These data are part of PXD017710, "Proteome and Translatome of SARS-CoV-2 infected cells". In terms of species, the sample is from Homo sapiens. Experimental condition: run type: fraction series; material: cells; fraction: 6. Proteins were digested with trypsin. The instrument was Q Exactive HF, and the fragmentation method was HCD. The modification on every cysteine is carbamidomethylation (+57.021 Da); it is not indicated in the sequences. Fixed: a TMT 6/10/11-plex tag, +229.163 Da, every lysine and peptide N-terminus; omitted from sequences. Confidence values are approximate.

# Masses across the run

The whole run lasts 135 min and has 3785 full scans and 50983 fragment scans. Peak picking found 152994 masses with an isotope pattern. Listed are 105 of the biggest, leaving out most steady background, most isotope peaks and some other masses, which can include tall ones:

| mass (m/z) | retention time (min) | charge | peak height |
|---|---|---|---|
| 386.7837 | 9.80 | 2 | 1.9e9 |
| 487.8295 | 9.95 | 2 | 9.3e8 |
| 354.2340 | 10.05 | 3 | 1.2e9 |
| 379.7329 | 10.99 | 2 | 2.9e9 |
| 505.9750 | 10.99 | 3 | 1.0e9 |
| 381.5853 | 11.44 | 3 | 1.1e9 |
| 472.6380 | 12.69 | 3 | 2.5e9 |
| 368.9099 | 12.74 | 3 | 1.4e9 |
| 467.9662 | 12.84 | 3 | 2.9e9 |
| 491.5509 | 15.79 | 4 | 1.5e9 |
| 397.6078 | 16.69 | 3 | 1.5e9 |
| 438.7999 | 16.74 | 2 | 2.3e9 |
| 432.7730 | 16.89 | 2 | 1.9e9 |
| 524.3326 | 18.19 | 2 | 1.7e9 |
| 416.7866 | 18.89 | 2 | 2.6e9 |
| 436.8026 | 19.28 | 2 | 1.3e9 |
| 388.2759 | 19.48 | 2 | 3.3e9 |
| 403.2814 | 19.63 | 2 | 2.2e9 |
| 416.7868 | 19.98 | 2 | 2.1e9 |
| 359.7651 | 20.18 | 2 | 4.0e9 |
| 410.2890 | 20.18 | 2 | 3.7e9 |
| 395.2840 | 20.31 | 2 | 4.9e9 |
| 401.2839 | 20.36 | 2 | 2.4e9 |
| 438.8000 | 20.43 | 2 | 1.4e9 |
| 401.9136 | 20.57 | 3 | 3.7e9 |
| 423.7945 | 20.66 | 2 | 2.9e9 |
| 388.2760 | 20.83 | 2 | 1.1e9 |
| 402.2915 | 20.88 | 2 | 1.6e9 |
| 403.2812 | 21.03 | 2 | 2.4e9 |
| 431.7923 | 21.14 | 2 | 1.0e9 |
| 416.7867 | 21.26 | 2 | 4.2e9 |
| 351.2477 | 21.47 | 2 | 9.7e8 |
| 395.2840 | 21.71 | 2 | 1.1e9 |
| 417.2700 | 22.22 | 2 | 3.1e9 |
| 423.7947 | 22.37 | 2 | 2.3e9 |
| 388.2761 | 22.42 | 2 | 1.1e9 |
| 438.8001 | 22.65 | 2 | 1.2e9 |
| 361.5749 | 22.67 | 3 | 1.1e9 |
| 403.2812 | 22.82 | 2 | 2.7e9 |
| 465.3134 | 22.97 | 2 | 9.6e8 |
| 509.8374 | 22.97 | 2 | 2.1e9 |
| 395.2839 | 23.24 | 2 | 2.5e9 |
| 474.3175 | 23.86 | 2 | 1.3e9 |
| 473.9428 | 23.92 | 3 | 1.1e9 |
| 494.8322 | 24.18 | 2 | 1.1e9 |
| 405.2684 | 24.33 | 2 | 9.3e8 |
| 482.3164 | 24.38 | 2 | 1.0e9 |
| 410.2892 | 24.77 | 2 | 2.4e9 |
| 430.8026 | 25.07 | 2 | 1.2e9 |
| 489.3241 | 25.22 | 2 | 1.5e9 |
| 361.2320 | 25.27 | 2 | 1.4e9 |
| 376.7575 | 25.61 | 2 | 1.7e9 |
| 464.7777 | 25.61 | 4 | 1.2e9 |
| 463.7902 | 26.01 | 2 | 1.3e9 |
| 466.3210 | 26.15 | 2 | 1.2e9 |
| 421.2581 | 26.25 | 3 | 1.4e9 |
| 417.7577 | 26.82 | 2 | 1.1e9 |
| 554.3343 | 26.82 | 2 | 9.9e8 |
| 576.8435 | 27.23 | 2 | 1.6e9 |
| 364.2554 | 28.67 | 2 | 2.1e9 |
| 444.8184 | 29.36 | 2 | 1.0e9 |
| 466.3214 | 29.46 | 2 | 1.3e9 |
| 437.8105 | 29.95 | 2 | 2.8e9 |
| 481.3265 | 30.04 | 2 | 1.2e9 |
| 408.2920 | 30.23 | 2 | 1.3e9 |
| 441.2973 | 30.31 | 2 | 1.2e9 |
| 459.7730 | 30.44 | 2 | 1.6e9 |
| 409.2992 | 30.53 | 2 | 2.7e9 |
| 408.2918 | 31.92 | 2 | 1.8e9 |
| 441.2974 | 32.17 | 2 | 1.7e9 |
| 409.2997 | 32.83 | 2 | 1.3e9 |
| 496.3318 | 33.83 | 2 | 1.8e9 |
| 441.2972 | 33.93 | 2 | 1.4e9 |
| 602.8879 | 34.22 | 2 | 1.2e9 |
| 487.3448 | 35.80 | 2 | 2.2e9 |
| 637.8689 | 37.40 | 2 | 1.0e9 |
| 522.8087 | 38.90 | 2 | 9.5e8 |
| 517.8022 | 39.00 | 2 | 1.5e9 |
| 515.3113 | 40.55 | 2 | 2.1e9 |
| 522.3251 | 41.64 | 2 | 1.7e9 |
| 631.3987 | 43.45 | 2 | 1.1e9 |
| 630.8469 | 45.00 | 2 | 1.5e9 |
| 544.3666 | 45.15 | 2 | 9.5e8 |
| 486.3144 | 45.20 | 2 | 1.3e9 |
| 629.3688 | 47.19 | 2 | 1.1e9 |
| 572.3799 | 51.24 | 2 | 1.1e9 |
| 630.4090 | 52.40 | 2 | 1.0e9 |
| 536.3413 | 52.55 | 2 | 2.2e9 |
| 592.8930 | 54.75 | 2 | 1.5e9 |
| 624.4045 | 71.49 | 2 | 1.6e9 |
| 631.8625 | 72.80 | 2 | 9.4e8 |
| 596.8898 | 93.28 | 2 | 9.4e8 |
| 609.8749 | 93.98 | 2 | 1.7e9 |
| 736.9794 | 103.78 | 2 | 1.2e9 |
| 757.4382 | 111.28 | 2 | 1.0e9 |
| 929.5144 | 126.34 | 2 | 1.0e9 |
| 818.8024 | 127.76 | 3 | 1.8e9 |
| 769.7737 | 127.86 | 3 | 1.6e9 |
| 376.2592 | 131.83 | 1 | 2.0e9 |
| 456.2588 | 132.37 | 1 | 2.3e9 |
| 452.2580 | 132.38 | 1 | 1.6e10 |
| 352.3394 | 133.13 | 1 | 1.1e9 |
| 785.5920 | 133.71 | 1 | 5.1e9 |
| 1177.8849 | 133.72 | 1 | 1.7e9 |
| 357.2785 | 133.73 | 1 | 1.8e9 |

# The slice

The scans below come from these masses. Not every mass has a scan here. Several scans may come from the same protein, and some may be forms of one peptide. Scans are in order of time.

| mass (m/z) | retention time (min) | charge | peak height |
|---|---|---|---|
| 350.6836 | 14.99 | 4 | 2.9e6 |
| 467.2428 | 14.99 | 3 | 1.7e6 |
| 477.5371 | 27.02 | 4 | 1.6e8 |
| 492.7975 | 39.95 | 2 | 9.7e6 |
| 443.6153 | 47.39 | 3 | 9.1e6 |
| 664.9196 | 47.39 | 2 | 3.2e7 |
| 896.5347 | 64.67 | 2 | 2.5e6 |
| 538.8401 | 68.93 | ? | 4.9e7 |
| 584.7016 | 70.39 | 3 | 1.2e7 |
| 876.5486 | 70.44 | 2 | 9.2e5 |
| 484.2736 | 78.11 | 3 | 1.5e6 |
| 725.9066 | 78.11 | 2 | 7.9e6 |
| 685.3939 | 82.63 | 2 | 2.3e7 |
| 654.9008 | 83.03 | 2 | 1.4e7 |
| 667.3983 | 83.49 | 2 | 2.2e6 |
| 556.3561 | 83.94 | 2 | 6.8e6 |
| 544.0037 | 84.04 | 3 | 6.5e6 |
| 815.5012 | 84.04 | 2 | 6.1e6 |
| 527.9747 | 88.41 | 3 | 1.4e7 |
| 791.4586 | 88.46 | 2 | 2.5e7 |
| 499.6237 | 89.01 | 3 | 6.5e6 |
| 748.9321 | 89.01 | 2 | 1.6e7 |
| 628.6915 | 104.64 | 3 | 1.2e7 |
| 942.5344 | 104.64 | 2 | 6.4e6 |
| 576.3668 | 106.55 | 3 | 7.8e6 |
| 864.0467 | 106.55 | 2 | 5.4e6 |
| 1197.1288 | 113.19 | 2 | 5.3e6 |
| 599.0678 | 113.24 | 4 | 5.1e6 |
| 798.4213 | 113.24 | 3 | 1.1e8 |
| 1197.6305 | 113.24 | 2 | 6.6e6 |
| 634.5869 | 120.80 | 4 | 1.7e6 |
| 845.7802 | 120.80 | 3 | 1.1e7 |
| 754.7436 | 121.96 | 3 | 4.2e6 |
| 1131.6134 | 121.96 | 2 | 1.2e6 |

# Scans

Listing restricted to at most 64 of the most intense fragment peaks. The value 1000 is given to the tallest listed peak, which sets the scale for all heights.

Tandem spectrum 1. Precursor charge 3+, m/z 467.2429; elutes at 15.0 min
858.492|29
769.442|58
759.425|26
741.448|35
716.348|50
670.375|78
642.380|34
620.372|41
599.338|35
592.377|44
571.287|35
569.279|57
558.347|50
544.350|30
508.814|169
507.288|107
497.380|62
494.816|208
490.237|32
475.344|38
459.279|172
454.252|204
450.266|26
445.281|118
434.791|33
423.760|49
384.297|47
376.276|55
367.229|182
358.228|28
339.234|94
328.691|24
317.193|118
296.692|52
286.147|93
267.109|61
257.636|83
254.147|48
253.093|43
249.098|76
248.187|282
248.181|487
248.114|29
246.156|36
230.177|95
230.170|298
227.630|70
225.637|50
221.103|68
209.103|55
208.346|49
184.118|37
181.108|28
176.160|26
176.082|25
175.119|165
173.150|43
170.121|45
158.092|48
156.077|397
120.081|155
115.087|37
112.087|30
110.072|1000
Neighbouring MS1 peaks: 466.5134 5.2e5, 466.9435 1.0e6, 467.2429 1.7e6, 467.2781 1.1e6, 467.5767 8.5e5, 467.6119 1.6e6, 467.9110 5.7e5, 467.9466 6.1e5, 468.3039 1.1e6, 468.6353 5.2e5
Candidate: HM[Oxidation]GLFDHAAR, probability 99%
Assigned peaks: y1 (175.119); y2 (246.156); y3 (317.193); y4 (454.252); y4^2 (227.630); y5 (569.279); y6 (716.348); b1 (367.229); b1^2 (184.118); b2^2 (257.636); b3 (571.287); b3^2 (286.147); y1-NH3 (158.092); b2-CH4SO (450.266); b3-CH4SO (507.288); b4-CH4SO (620.372); a1 (339.234); imm H (110.072); imm R-NH3 (112.087); imm F (120.081); whole tag (230.170)

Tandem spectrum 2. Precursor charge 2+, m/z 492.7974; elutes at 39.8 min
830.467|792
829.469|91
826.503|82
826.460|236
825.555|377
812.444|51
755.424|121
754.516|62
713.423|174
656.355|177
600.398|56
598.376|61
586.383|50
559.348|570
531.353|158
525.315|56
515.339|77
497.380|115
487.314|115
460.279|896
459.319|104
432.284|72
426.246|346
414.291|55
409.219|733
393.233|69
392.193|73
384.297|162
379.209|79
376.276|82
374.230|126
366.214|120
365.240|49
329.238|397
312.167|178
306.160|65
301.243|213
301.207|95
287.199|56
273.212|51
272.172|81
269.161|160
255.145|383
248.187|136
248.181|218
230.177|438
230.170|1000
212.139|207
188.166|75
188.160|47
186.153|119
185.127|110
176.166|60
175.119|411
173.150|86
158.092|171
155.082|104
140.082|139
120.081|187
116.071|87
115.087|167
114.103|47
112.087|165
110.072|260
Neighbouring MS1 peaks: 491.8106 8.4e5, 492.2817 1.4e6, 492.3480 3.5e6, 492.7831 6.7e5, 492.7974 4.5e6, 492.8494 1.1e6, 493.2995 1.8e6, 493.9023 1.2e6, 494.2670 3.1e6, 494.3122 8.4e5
Candidate: VMVPGPR, probability 99%
Assigned peaks: y1 (175.119); y2 (272.172); y4 (426.246); y5 (525.315); y6 (656.355); b1 (329.238); b2 (460.279); b3 (559.348); b5 (713.423); y1-NH3 (158.092); y2-NH3 (255.145); y3-NH3 (312.167); y4-NH3 (409.219); a1 (301.243); a2 (432.284); a3 (531.353); int(PG) (155.082); imm R-NH3 (112.087); whole tag (230.170)

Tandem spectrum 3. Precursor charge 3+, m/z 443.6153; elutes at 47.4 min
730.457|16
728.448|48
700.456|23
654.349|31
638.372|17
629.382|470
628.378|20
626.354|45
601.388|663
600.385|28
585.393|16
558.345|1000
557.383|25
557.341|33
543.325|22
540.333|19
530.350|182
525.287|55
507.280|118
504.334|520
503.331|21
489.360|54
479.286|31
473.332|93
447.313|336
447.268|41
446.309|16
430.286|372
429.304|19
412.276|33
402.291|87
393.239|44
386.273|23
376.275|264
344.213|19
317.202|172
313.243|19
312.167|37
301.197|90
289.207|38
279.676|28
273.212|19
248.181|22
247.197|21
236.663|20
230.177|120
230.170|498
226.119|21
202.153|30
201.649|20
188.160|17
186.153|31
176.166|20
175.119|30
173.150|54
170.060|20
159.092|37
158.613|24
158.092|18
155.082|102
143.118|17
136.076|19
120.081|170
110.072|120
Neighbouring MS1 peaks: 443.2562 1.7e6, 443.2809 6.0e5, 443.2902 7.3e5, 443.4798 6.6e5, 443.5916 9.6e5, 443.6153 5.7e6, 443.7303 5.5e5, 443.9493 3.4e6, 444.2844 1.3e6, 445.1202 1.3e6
Candidate: SLQAVPGAK, probability 99%
Assigned peaks: y1 (376.275); y2 (447.313); y3 (504.334); y4 (601.388); y4^2 (301.197); y5 (700.456); b1 (317.202); b2 (430.286); b3 (558.345); b4 (629.382); b5 (728.448); y2-H2O (429.304); b2-H2O (412.276); b3-H2O (540.333); a1 (289.207); a2 (402.291); a3 (530.350); int(PG) (155.082); int(PGA) (226.119); whole tag (230.170)

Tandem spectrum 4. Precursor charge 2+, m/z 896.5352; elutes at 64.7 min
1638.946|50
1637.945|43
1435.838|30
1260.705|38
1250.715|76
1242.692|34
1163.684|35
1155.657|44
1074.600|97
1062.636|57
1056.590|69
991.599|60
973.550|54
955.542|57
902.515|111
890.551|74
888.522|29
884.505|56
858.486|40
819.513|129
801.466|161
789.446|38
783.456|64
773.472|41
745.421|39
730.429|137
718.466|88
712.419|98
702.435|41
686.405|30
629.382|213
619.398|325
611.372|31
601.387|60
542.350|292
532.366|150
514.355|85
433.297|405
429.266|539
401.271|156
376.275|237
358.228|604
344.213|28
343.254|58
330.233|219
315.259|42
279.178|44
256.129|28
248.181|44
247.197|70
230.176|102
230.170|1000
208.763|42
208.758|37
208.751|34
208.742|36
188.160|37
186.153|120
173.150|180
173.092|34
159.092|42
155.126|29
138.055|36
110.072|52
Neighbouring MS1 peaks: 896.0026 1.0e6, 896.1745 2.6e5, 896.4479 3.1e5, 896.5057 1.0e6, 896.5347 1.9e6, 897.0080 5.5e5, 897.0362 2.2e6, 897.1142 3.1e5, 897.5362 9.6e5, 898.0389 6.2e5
Candidate: QALSTATATVSVGK, probability 99%
Assigned peaks: y1 (376.275); y2 (433.297); y3 (532.366); y4 (619.398); y5 (718.466); y6 (819.513); y7 (890.551); y8 (991.599); y9 (1062.636); y10 (1163.684); y11 (1250.715); b1 (358.228); b2 (429.266); b3 (542.350); b4 (629.382); b5 (730.429); b6 (801.466); b7 (902.515); b8 (973.550); b9 (1074.600); b11 (1260.705); y4-H2O (601.387); b4-H2O (611.372); b5-H2O (712.419); b6-H2O (783.456); b7-H2O (884.505); b8-H2O (955.542); b9-H2O (1056.590); b10-H2O (1155.657); b11-H2O (1242.692); a1 (330.233); a2 (401.271); a3 (514.355); a5 (702.435); a6 (773.472); int(TA) (173.092); whole tag (230.170)

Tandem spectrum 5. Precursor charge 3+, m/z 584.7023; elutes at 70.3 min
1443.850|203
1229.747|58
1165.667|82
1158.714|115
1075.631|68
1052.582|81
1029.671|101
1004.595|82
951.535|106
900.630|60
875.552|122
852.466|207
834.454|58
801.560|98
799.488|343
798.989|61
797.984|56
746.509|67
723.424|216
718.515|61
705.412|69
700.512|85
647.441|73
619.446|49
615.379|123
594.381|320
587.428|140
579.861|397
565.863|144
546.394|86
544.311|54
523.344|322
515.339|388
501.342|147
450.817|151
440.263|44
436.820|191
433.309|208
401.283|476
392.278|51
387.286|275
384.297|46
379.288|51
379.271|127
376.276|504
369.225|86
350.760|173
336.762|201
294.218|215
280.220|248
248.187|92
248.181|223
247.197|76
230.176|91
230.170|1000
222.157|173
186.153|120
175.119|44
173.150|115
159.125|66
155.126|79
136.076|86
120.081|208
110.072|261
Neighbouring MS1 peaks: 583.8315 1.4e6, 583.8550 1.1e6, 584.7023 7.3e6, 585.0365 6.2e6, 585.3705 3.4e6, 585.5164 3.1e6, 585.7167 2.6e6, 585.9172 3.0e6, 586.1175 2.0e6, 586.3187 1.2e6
Candidate: KLTVEEAFK, probability 99%
Assigned peaks: y1 (376.276); y2 (523.344); y3 (594.381); y4 (723.424); y5 (852.466); y6 (951.535); y7 (1052.582); y8 (1165.667); b1 (587.428); b1^2 (294.218); b2 (700.512); b2^2 (350.760); b3 (801.560); b3^2 (401.283); b4 (900.630); b4^2 (450.817); b5 (1029.671); b5^2 (515.339); b6 (1158.714); b6^2 (579.861); b7 (1229.747); b7^2 (615.379); y4-H2O (705.412); y5-H2O (834.454); b3-H2O^2 (392.278); imm F (120.081); whole tag (230.170)

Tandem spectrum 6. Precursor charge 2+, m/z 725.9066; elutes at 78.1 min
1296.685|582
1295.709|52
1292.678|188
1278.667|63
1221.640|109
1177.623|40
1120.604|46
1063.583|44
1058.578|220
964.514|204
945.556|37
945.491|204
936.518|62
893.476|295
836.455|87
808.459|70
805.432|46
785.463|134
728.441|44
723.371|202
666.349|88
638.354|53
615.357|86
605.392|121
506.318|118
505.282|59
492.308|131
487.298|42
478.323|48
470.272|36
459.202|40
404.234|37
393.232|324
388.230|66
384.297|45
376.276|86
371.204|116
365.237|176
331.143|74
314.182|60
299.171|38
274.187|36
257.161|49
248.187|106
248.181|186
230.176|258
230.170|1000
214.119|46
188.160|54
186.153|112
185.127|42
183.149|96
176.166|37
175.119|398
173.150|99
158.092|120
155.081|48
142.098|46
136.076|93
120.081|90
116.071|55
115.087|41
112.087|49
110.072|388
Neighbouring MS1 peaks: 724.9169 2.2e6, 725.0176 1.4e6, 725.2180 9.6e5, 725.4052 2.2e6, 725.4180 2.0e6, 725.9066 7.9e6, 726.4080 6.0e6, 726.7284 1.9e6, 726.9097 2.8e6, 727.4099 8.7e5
Candidate: YLCGLGAVGGVR, probability 99%
Assigned peaks: y1 (175.119); y2 (274.187); y4 (388.230); y5 (487.298); y7 (615.357); y8 (728.441); y9 (785.463); y10 (945.491); y11 (1058.578); b1 (393.232); b2 (506.318); b3 (666.349); b4 (723.371); b5 (836.455); b6 (893.476); b7 (964.514); b8 (1063.583); b9 (1120.604); b10 (1177.623); y1-NH3 (158.092); y2-NH3 (257.161); y3-NH3 (314.182); y4-NH3 (371.204); y5-NH3 (470.272); a1 (365.237); a2 (478.323); a3 (638.354); a5 (808.459); a7 (936.518); int(VGG) (214.119); int(GLGA) (299.171); int(LCG) (331.143); imm R-NH3 (112.087); imm Y (136.076); whole tag (230.170)

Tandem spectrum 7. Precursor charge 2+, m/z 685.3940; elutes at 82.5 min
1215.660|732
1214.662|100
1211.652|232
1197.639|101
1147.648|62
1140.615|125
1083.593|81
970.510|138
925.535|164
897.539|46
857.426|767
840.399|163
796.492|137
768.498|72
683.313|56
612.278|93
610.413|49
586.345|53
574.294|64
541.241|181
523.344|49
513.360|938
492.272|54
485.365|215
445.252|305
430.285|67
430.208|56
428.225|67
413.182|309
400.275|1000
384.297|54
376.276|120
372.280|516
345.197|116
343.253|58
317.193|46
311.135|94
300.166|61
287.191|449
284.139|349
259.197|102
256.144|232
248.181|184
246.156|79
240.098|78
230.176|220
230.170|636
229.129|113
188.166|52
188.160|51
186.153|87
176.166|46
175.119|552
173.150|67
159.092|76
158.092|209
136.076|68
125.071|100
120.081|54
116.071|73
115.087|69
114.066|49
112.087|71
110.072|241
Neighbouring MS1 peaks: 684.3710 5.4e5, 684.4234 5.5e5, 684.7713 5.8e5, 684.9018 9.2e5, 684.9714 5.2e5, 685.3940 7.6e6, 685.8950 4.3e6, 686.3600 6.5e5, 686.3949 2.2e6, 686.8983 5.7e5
Candidate: GLIPWEQAAR, probability 99%
Assigned peaks: y1 (175.119); y2 (246.156); y3 (317.193); y4 (445.252); y5 (574.294); y7 (857.426); y8 (970.510); y9 (1083.593); b1 (287.191); b2 (400.275); b3 (513.360); b4 (610.413); b5 (796.492); b6 (925.535); y1-NH3 (158.092); y2-NH3 (229.129); y3-NH3 (300.166); y4-NH3 (428.225); y7-NH3 (840.399); a1 (259.197); a2 (372.280); a3 (485.365); a5 (768.498); a6 (897.539); int(PW-CO) (256.144); int(PW) (284.139); int(PWE) (413.182); int(PWEQ) (541.241); int(PWEQA) (612.278); int(PWEQAA) (683.313); imm R-NH3 (112.087); imm W (159.092); whole tag (230.170)

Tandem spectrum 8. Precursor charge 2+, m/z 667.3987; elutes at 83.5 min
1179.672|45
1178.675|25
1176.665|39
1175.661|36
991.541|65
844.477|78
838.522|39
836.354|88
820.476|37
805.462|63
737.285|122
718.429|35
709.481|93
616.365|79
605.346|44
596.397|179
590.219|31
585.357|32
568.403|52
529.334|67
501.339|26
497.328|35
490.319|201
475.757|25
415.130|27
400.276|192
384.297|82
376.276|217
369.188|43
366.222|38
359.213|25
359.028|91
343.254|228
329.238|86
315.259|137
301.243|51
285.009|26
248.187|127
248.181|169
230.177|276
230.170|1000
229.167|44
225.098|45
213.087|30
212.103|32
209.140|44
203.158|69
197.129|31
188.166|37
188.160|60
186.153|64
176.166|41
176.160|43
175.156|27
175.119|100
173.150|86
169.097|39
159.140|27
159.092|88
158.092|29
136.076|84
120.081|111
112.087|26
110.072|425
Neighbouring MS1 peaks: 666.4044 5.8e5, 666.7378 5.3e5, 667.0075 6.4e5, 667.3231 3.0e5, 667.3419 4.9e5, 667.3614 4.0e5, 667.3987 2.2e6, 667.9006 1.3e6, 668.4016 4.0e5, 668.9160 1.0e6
Candidate: LWSLDNK, probability 99%
Assigned peaks: y1 (376.276); y2 (490.319); y3 (605.346); y4 (718.429); y5 (805.462); y6 (991.541); b1 (343.254); b2 (529.334); b3 (616.365); b5 (844.477); a1 (315.259); a2 (501.339); imm W (159.092); whole tag (230.170)

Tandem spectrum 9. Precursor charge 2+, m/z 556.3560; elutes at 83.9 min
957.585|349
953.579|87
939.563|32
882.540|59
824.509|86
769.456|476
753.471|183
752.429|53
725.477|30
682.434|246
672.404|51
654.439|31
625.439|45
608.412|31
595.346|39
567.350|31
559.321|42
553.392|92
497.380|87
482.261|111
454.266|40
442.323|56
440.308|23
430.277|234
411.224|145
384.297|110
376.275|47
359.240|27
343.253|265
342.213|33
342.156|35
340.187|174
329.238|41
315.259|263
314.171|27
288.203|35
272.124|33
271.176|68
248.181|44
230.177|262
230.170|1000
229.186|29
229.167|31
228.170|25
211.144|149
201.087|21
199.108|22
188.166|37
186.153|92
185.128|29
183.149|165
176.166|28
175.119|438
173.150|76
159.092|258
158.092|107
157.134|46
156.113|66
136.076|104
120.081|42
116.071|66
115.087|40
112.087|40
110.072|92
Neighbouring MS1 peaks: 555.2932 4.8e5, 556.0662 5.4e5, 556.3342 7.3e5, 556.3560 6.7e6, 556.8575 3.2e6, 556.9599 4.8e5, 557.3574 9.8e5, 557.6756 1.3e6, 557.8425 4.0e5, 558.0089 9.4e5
Candidate: LPLEAALR, probability 99%
Assigned peaks: y1 (175.119); y2 (288.203); y3 (359.240); y4 (430.277); y5 (559.321); y6 (672.404); y7 (769.456); b1 (343.253); b2 (440.308); b3 (553.392); b4 (682.434); b5 (753.471); b6 (824.509); y1-NH3 (158.092); y2-NH3 (271.176); y3-NH3 (342.213); y7-NH3 (752.429); a1 (315.259); a4 (654.439); a5 (725.477); int(EAA) (272.124); int(LEA) (314.171); int(PLE) (340.187); int(PLEA) (411.224); int(PLEAA) (482.261); int(PLEAAL) (595.346); imm R-NH3 (112.087); whole tag (230.170)

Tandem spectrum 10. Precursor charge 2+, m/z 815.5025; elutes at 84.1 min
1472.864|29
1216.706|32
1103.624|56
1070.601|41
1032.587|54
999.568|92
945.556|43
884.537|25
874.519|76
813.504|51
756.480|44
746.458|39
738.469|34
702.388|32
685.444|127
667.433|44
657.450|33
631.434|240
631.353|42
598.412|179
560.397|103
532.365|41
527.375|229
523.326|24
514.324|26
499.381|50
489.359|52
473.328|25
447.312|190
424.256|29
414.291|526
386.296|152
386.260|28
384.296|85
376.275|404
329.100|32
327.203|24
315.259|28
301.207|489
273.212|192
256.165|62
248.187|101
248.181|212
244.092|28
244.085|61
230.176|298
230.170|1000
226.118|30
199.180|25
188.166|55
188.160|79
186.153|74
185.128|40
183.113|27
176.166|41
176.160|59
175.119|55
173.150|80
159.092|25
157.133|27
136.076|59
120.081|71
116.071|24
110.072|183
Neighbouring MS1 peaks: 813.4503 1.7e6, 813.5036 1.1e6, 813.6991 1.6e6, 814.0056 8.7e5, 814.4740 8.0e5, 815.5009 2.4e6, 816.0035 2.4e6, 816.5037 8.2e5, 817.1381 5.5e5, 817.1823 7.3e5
Candidate: ALIASAGADALAK, probability 99%
Assigned peaks: y1 (376.275); y2 (447.312); y3 (560.397); y4 (631.434); y5 (746.458); y7 (874.519); y8 (945.556); y9 (1032.587); y10 (1103.624); y11 (1216.706); b1 (301.207); b2 (414.291); b3 (527.375); b4 (598.412); b5 (685.444); b6 (756.480); b7 (813.504); b8 (884.537); b9 (999.568); b10 (1070.601); b5-H2O (667.433); b6-H2O (738.469); a1 (273.212); a2 (386.296); a3 (499.381); a5 (657.450); int(IA-CO) (157.133); int(IA) (185.128); int(GAD) (244.092); int(ALA) (256.165); whole tag (230.170)

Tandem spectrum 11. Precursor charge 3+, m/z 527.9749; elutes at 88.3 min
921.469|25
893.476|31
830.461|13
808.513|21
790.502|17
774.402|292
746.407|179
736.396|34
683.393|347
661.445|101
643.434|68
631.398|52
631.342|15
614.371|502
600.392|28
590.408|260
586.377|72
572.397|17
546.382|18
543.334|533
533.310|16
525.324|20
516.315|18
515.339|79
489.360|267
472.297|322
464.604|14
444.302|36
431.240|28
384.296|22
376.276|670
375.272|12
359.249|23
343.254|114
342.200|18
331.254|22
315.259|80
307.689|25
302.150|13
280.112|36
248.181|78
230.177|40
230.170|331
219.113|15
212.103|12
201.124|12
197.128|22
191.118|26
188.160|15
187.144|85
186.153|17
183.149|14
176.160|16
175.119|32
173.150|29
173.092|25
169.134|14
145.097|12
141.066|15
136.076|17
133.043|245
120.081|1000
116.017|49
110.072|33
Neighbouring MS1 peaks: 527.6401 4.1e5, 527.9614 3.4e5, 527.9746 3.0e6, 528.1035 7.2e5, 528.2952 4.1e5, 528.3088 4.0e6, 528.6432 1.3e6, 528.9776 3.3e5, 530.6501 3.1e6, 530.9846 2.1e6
Candidate: IEAACFATIK, probability 99%
Assigned peaks: y1 (376.276); y2 (489.360); y3 (590.408); y4 (661.445); y5 (808.513); b1 (343.254); b2 (472.297); b3 (543.334); b4 (614.371); b5 (774.402); b6 (921.469); y1-NH3 (359.249); y3-H2O (572.397); y4-H2O (643.434); y5-H2O (790.502); b3-H2O (525.324); a1 (315.259); a2 (444.302); a3 (515.339); a4 (586.377); a5 (746.407); a6 (893.476); int(AT-CO) (145.097); int(AT) (173.092); int(FA-CO) (191.118); int(FA) (219.113); imm F (120.081); imm C(cam) (133.043); whole tag (230.170)

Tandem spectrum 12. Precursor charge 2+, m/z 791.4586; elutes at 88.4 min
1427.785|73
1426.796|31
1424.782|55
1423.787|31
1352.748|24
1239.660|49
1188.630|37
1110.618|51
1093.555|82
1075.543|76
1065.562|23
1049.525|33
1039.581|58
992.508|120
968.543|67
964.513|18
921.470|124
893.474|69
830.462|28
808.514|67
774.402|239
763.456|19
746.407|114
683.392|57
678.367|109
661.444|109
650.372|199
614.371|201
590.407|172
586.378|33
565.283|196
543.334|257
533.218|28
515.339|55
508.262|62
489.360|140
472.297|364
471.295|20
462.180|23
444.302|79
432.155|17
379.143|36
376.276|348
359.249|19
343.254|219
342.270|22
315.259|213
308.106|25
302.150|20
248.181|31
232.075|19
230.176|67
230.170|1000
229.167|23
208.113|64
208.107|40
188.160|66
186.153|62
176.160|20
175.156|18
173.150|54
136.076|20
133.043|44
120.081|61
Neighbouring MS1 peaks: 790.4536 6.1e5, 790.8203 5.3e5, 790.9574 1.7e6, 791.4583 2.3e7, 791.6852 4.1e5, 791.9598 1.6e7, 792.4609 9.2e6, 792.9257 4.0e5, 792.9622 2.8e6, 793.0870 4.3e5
Same neutral mass as scan 11, in a different charge state and at about the same time. Recurring here: scan 11's b4, b5, b6, y1, y2, y3, y4 and y5.
Candidate: IEAACFATIK, probability 99%
Assigned peaks: y1 (376.276); y2 (489.360); y3 (590.407); y4 (661.444); y5 (808.514); y6 (968.543); y7 (1039.581); y8 (1110.618); y9 (1239.660); b1 (343.254); b2 (472.297); b3 (543.334); b4 (614.371); b5 (774.402); b6 (921.470); b7 (992.508); b8 (1093.555); y1-NH3 (359.249); b8-H2O (1075.543); b9-H2O (1188.630); a1 (315.259); a2 (444.302); a3 (515.339); a4 (586.378); a5 (746.407); a6 (893.474); a7 (964.513); a8 (1065.562); int(AC) (232.075); int(CF) (308.106); int(ACF) (379.143); int(EAAC) (432.155); imm F (120.081); imm C(cam) (133.043); whole tag (230.170)

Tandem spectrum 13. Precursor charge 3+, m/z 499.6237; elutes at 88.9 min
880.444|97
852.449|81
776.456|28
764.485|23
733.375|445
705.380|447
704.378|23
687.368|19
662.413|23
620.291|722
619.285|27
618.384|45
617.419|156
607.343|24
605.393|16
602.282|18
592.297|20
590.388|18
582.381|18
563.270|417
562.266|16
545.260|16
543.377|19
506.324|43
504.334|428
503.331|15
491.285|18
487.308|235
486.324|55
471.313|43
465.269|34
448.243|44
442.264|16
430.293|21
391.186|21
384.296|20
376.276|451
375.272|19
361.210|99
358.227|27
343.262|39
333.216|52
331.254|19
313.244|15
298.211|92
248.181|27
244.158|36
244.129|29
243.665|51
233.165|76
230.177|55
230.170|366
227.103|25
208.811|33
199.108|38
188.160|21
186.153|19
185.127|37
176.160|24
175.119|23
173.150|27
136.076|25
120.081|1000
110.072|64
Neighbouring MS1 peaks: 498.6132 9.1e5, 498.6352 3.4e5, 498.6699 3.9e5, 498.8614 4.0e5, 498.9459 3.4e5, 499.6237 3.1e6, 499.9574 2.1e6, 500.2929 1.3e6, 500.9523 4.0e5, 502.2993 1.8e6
Candidate: MSDGLFLQK, probability 99%
Assigned peaks: y1 (376.276); y2 (504.334); y3 (617.419); y4 (764.485); b1 (361.210); b2 (448.243); b3 (563.270); b4 (620.291); b5 (733.375); b6 (880.444); y2-H2O (486.324); y2-NH3 (487.308); y2-NH3^2 (244.158); b3-H2O (545.260); b4-H2O (602.282); a1 (333.216); a4 (592.297); a5 (705.380); a6 (852.449); imm F (120.081); whole tag (230.170)

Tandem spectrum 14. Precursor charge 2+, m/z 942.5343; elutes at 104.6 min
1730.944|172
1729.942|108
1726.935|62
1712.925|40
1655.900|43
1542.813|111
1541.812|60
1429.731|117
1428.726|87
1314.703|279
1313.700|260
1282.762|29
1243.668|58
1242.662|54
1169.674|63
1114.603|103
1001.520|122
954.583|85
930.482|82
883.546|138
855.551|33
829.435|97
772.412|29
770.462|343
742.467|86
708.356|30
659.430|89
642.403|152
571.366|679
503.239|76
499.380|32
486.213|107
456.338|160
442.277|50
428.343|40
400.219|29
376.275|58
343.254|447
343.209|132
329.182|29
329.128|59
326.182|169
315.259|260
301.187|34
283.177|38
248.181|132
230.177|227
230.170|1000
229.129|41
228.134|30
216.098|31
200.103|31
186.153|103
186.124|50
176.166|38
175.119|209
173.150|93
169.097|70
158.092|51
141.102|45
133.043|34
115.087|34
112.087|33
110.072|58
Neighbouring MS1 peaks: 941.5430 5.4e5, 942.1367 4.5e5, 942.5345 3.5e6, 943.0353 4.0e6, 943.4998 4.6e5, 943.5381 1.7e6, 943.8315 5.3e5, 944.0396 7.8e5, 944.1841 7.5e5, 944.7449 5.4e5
Candidate: LLDAQLATGGLVCPAR, probability 99%
Assigned peaks: y1 (175.119); y3 (343.209); y4 (503.239); y7 (772.412); y8 (829.435); y9 (930.482); y10 (1001.520); y11 (1114.603); y12 (1242.662); y13 (1313.700); y14 (1428.726); y15 (1541.812); b1 (343.254); b2 (456.338); b3 (571.366); b4 (642.403); b5 (770.462); b6 (883.546); b7 (954.583); b10 (1169.674); b11 (1282.762); y1-NH3 (158.092); y2-NH3 (229.129); y3-NH3 (326.182); y4-NH3 (486.213); a1 (315.259); a2 (428.343); a5 (742.467); a6 (855.551); int(PA-CO) (141.102); int(PA) (169.097); int(AQ) (200.103); int(TGG) (216.098); int(GGL) (228.134); int(CPA) (329.128); int(TGGL) (329.182); imm R-NH3 (112.087); imm C(cam) (133.043); whole tag (230.170); y12 isotope (1243.668); y13 isotope (1314.703); y14 isotope (1429.731); y15 isotope (1542.813)

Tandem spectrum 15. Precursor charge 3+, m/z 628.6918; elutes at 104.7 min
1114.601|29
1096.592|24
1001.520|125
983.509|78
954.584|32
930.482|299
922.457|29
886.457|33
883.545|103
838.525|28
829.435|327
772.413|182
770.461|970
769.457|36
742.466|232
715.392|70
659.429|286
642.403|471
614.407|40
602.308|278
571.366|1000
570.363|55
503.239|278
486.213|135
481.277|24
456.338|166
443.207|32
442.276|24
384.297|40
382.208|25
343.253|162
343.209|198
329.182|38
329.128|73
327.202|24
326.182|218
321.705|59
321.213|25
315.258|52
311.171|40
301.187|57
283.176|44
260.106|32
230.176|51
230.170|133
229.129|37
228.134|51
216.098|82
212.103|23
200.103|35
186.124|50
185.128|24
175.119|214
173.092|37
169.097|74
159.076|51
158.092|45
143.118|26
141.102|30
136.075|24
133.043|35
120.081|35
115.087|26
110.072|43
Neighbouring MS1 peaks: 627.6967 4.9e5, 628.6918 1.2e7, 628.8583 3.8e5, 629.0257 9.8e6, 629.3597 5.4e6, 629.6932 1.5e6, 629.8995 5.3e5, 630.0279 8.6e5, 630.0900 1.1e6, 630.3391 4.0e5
Same neutral mass as scan 14, at another charge and at about the same time. Shared peaks include scan 14's y1, y3, y4, y7, y8, y9, y10 and y11.
Candidate: LLDAQLATGGLVCPAR, probability 99%
Assigned peaks: y1 (175.119); y3 (343.209); y4 (503.239); y5 (602.308); y6 (715.392); y7 (772.413); y8 (829.435); y9 (930.482); y10 (1001.520); y11 (1114.601); b1 (343.253); b2 (456.338); b3 (571.366); b4 (642.403); b5 (770.461); b6 (883.545); b7 (954.584); y1-NH3 (158.092); y2-NH3 (229.129); y3-NH3 (326.182); y4-NH3 (486.213); y10-H2O (983.509); y11-H2O (1096.592); a1 (315.258); a4 (614.407); a5 (742.466); int(PA-CO) (141.102); int(TG) (159.076); int(PA) (169.097); int(AT) (173.092); int(LA) (185.128); int(AQ) (200.103); int(TGG) (216.098); int(GGL) (228.134); int(VC) (260.106); int(GGLV) (327.202); int(CPA) (329.128); int(TGGL) (329.182); imm C(cam) (133.043); whole tag (230.170)

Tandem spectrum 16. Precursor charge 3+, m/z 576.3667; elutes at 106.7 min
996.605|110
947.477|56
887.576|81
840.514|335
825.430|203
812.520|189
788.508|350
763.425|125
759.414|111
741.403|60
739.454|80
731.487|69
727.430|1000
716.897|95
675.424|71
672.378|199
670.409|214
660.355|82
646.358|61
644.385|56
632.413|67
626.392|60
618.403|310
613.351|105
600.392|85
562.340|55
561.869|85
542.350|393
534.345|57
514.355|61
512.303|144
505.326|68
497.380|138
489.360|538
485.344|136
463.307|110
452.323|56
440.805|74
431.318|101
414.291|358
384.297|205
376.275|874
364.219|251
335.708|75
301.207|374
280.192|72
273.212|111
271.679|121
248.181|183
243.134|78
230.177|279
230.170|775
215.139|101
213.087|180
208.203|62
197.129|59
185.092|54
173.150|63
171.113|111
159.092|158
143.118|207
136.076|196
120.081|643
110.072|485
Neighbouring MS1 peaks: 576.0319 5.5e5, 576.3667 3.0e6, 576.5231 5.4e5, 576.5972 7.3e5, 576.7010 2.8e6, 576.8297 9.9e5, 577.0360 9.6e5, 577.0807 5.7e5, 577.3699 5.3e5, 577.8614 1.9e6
Candidate: ALQQGLVGLELK, probability 99%
Assigned peaks: y1 (376.275); y2 (489.360); y3 (618.403); y4 (731.487); y5 (788.508); y6 (887.576); b1 (301.207); b2 (414.291); b3 (542.350); b4 (670.409); b5 (727.430); b6 (840.514); b8 (996.605); y3-H2O (600.392); a1 (273.212); a3 (514.355); a6 (812.520); int(GL-CO) (143.118); int(GL) (171.113); int(LE-CO) (215.139); int(LE) (243.134); whole tag (230.170)

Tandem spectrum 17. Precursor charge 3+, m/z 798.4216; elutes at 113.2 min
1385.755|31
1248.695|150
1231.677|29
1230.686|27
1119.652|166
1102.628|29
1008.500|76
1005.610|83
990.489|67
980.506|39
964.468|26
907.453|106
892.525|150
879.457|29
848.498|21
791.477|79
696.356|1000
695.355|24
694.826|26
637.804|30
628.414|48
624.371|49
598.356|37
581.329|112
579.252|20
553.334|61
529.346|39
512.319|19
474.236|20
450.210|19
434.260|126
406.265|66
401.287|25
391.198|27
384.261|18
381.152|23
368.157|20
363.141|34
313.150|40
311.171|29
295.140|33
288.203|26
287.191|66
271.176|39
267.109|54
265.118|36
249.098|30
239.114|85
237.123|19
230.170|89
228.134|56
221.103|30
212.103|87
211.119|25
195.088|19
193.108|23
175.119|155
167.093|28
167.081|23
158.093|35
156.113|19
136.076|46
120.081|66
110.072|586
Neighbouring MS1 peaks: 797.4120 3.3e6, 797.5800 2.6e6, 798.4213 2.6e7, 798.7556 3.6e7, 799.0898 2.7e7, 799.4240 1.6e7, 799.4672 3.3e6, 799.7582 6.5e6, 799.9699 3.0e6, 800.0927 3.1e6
Candidate: GFFDPNTHENLTYVQLLR, probability 99%
Assigned peaks: y1 (175.119); y2 (288.203); y3 (401.287); y4 (529.346); y5 (628.414); y6 (791.477); y7 (892.525); y8 (1005.610); y9 (1119.652); y10 (1248.695); y11 (1385.755); y16^2 (980.506); b1 (287.191); b2 (434.260); b3 (581.329); b4 (696.356); b6 (907.453); b7 (1008.500); b9^2 (637.804); b10^2 (694.826); y1-NH3 (158.093); y2-NH3 (271.176); y3-NH3 (384.261); y4-NH3 (512.319); y9-NH3 (1102.628); y10-H2O (1230.686); y10-NH3 (1231.677); b7-H2O (990.489); a2 (406.265); a3 (553.334); a6 (879.457); int(TH-CO) (211.119); int(PN) (212.103); int(TH-H2O) (221.103); int(NL) (228.134); int(TY-CO) (237.123); int(TH) (239.114); int(HE-H2O) (249.098); int(TY) (265.118); int(HE) (267.109); int(PNT-H2O) (295.140); int(PNT) (313.150); int(HEN-H2O) (363.141); int(THE) (368.157); int(HEN) (381.152); int(YVQ) (391.198); int(PNTH) (450.210); int(PNTHE) (579.252); imm H (110.072); imm F (120.081); imm Y (136.076); whole tag (230.170)

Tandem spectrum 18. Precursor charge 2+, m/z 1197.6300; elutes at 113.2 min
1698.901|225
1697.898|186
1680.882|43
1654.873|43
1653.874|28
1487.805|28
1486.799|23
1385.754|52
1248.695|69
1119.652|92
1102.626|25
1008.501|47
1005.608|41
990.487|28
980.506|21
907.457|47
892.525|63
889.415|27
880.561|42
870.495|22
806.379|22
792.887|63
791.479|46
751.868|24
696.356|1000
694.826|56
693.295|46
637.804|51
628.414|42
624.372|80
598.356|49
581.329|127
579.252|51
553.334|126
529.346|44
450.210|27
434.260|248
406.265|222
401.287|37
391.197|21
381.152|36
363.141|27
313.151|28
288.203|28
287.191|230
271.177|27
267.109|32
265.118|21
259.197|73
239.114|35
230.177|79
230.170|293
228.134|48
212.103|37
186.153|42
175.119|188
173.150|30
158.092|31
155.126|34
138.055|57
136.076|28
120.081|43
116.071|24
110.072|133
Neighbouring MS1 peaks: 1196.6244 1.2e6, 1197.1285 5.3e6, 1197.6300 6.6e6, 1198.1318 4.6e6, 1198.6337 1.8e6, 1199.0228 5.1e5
Candidate: GFFDPNTHENLTYVQLLR via the M+1 peak, probability 99%
Assigned peaks: y1 (175.119); y2 (288.203); y3 (401.287); y4 (529.346); y5 (628.414); y6 (791.479); y7 (892.525); y8 (1005.608); y9 (1119.652); y10 (1248.695); y11 (1385.754); y12 (1486.799); y14 (1697.898); y16^2 (980.506); b1 (287.191); b2 (434.260); b3 (581.329); b4 (696.356); b6 (907.457); b7 (1008.501); b9^2 (637.804); b10^2 (694.826); y1-NH3 (158.092); y2-NH3 (271.177); y9-NH3 (1102.626); y14-NH3 (1680.882); b7-H2O (990.487); b12-H2O^2 (792.887); a1 (259.197); a2 (406.265); a3 (553.334); int(PN) (212.103); int(NL) (228.134); int(TH) (239.114); int(TY) (265.118); int(HE) (267.109); int(PNT) (313.151); int(HEN-H2O) (363.141); int(HEN) (381.152); int(YVQ) (391.197); int(PNTH) (450.210); int(PNTHE) (579.252); int(PNTHEN) (693.295); imm H (110.072); imm F (120.081); imm Y (136.076); whole tag (230.170); y12 isotope (1487.805); y14 isotope (1698.901)

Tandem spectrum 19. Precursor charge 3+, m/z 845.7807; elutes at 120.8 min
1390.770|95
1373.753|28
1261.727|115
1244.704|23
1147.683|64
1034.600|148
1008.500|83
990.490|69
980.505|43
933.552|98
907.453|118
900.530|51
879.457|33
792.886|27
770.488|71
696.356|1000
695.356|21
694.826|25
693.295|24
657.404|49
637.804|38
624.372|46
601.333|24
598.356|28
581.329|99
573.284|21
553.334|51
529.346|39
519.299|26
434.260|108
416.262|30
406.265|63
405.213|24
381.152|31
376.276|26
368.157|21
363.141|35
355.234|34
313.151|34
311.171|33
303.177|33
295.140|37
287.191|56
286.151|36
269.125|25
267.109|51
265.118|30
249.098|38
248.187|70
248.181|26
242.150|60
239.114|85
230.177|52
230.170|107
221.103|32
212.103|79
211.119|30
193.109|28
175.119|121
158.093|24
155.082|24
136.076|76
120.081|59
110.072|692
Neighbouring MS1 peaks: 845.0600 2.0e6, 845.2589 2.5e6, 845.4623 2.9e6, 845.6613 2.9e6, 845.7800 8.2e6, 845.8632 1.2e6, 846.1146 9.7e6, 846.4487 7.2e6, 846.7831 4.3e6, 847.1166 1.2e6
Candidate: GFFDPNTHENLTYLQLLQR, probability 99%
Assigned peaks: y1 (175.119); y2 (303.177); y3 (416.262); y4 (529.346); y5 (657.404); y6 (770.488); y7 (933.552); y8 (1034.600); y9 (1147.683); y10 (1261.727); y11 (1390.770); b1 (287.191); b2 (434.260); b3 (581.329); b4 (696.356); b6 (907.453); b7 (1008.500); b8^2 (573.284); b9^2 (637.804); b10^2 (694.826); y1-NH3 (158.093); y2-NH3 (286.151); y10-NH3 (1244.704); y11-NH3 (1373.753); b7-H2O (990.490); b12-H2O^2 (792.886); a2 (406.265); a3 (553.334); a6 (879.457); a7 (980.505); int(TH-CO) (211.119); int(PN) (212.103); int(TH-H2O) (221.103); int(TH) (239.114); int(LQ) (242.150); int(HE-H2O) (249.098); int(TY) (265.118); int(HE) (267.109); int(PNT-H2O) (295.140); int(PNT) (313.151); int(LQL) (355.234); int(HEN-H2O) (363.141); int(THE) (368.157); int(HEN) (381.152); int(YLQ) (405.213); int(PNTHEN) (693.295); imm H (110.072); imm F (120.081); imm Y (136.076); whole tag (230.170)

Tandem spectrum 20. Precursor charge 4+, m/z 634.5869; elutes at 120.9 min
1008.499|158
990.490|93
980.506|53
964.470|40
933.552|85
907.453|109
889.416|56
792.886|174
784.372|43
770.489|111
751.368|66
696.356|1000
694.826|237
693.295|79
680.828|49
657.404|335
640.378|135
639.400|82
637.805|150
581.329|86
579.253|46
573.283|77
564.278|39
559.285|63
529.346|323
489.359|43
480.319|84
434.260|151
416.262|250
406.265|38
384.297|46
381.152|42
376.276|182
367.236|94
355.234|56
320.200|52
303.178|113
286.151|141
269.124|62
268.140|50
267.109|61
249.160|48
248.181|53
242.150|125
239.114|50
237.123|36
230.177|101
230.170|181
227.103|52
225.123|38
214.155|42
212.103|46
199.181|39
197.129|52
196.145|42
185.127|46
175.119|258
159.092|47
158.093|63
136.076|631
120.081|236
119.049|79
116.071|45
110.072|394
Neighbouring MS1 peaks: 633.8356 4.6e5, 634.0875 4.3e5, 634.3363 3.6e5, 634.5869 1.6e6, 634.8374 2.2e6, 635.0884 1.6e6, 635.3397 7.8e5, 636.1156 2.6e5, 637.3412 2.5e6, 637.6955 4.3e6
The same neutral mass as scan 19, in a different charge state and at about the same time. The peaks in common include scan 19's b10^2, y1, y2, y3, y4, y5, y6 and y7.
Candidate: GFFDPNTHENLTYLQLLQR, probability 99%
Assigned peaks: y1 (175.119); y2 (303.178); y3 (416.262); y4 (529.346); y5 (657.404); y6 (770.489); y7 (933.552); b2 (434.260); b3 (581.329); b4 (696.356); b6 (907.453); b7 (1008.499); b8^2 (573.283); b9^2 (637.805); b10^2 (694.826); b11^2 (751.368); y1-NH3 (158.093); y2-NH3 (286.151); y5-NH3 (640.378); b7-H2O (990.490); b8-H2O^2 (564.278); b12-H2O^2 (792.886); a2 (406.265); a7 (980.506); int(PN) (212.103); int(LQ-CO) (214.155); int(TH) (239.114); int(LQ) (242.150); int(HE) (267.109); int(LQL) (355.234); int(HEN) (381.152); int(PNTHE) (579.253); int(PNTHEN) (693.295); imm H (110.072); imm F (120.081); imm Y (136.076); whole tag (230.170)

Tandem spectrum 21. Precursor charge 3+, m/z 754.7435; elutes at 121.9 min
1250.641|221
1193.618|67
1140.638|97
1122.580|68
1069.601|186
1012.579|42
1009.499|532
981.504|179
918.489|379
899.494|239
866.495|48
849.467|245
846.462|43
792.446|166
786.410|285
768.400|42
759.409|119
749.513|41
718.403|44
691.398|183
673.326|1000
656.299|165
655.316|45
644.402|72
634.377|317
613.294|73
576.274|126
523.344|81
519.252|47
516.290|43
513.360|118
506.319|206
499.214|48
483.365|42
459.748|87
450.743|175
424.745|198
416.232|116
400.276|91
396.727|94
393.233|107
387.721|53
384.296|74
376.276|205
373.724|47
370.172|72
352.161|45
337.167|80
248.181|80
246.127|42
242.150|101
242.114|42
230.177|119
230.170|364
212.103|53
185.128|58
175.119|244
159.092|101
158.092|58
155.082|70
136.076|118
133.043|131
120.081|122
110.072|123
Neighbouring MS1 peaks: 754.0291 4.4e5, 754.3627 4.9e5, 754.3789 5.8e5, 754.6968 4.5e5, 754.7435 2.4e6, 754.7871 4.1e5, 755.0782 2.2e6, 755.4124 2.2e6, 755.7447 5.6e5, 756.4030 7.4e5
Candidate: YLQGTGCIAGLLLPGSQER, probability 99%
Assigned peaks: y1 (175.119); y4 (519.252); y5 (576.274); y6 (673.326); y6^2 (337.167); y7 (786.410); y8 (899.494); y9 (1012.579); y10 (1069.601); y11 (1140.638); b1 (393.233); b2 (506.319); b3 (634.377); b4 (691.398); b5 (792.446); b6 (849.467); b7 (1009.499); b8 (1122.580); b9 (1193.618); b10 (1250.641); y1-NH3 (158.092); y6-H2O (655.316); y6-NH3 (656.299); y7-H2O (768.400); a7 (981.504); int(PG) (155.082); int(IA) (185.128); int(PGS) (242.114); int(LQ) (242.150); int(PGSQ) (370.172); int(PGSQE) (499.214); imm C(cam) (133.043); imm Y (136.076); whole tag (230.170)

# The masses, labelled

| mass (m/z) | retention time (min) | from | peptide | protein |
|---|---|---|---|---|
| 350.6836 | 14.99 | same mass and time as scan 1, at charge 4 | HM[Oxidation]GLFDHAAR | IDH3A |
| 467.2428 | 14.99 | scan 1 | HM[Oxidation]GLFDHAAR | IDH3A |
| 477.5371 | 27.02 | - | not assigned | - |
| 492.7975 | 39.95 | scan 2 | VMVPGPR | EPPK1 |
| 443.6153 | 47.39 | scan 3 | SLQAVPGAK | EPPK1 |
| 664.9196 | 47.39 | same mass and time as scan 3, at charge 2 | SLQAVPGAK | EPPK1 |
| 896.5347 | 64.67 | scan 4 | QALSTATATVSVGK | EPPK1 |
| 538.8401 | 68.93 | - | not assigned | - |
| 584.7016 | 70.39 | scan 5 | KLTVEEAFK | EPPK1 |
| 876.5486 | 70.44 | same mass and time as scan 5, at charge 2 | KLTVEEAFK | EPPK1 |
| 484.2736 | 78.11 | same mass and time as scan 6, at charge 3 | YLCGLGAVGGVR | EPPK1 |
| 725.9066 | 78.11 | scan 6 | YLCGLGAVGGVR | EPPK1 |
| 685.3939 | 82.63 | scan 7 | GLIPWEQAAR | EPPK1 |
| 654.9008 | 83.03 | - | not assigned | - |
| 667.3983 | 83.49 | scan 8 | LWSLDNK | STRN4 |
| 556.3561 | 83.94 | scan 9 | LPLEAALR | EPPK1 |
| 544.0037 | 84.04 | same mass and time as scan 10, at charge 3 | ALIASAGADALAK | STRN4 |
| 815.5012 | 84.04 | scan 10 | ALIASAGADALAK | STRN4 |
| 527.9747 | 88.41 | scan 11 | IEAACFATIK | IDH3A |
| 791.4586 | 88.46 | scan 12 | IEAACFATIK | IDH3A |
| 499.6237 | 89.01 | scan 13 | MSDGLFLQK | IDH3A |
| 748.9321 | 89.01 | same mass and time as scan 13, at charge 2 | MSDGLFLQK | IDH3A |
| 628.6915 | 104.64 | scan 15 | LLDAQLATGGLVCPAR | EPPK1 |
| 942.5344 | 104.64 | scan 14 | LLDAQLATGGLVCPAR | EPPK1 |
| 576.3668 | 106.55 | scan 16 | ALQQGLVGLELK | EPPK1 |
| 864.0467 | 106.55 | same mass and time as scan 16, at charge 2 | ALQQGLVGLELK | EPPK1 |
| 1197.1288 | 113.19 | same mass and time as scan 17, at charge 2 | GFFDPNTHENLTYVQLLR | EPPK1 |
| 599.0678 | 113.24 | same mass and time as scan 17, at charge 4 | GFFDPNTHENLTYVQLLR | EPPK1 |
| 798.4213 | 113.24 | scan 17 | GFFDPNTHENLTYVQLLR | EPPK1 |
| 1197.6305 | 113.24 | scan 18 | GFFDPNTHENLTYVQLLR via the M+1 peak | EPPK1 |
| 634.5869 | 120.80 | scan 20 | GFFDPNTHENLTYLQLLQR | EPPK1 |
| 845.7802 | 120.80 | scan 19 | GFFDPNTHENLTYLQLLQR | EPPK1 |
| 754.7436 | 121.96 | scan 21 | YLQGTGCIAGLLLPGSQER | EPPK1 |
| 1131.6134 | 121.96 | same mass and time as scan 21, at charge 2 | YLQGTGCIAGLLLPGSQER | EPPK1 |

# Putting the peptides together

- Scans 1, 11, 12 and 13: 3 peptides of Isocitrate dehydrogenase [NAD] subunit alpha, mitochondrial (IDH3A, P50213). These scans cover residues 206-214 and 317-336 of its 366 residues.
- Scans 2, 3, 4, 5, 6, 7, 9, 14, 15, 16, 17, 18, 19, 20 and 21: 12 peptides of Epiplakin (EPPK1, P58107). These scans cover residues 98-109, 394-409, 413-420, 489-502, 605-623, 925-936, 1029-1038, 1131-1139, 1194-1200, 1622-1630, 2385-2402 and 5053-5071 of its 5088 residues.
- Scans 8 and 10: 2 peptides of Striatin-4 (STRN4, Q9NRL3). These scans cover residues 705-711 and 738-750 of its 753 residues.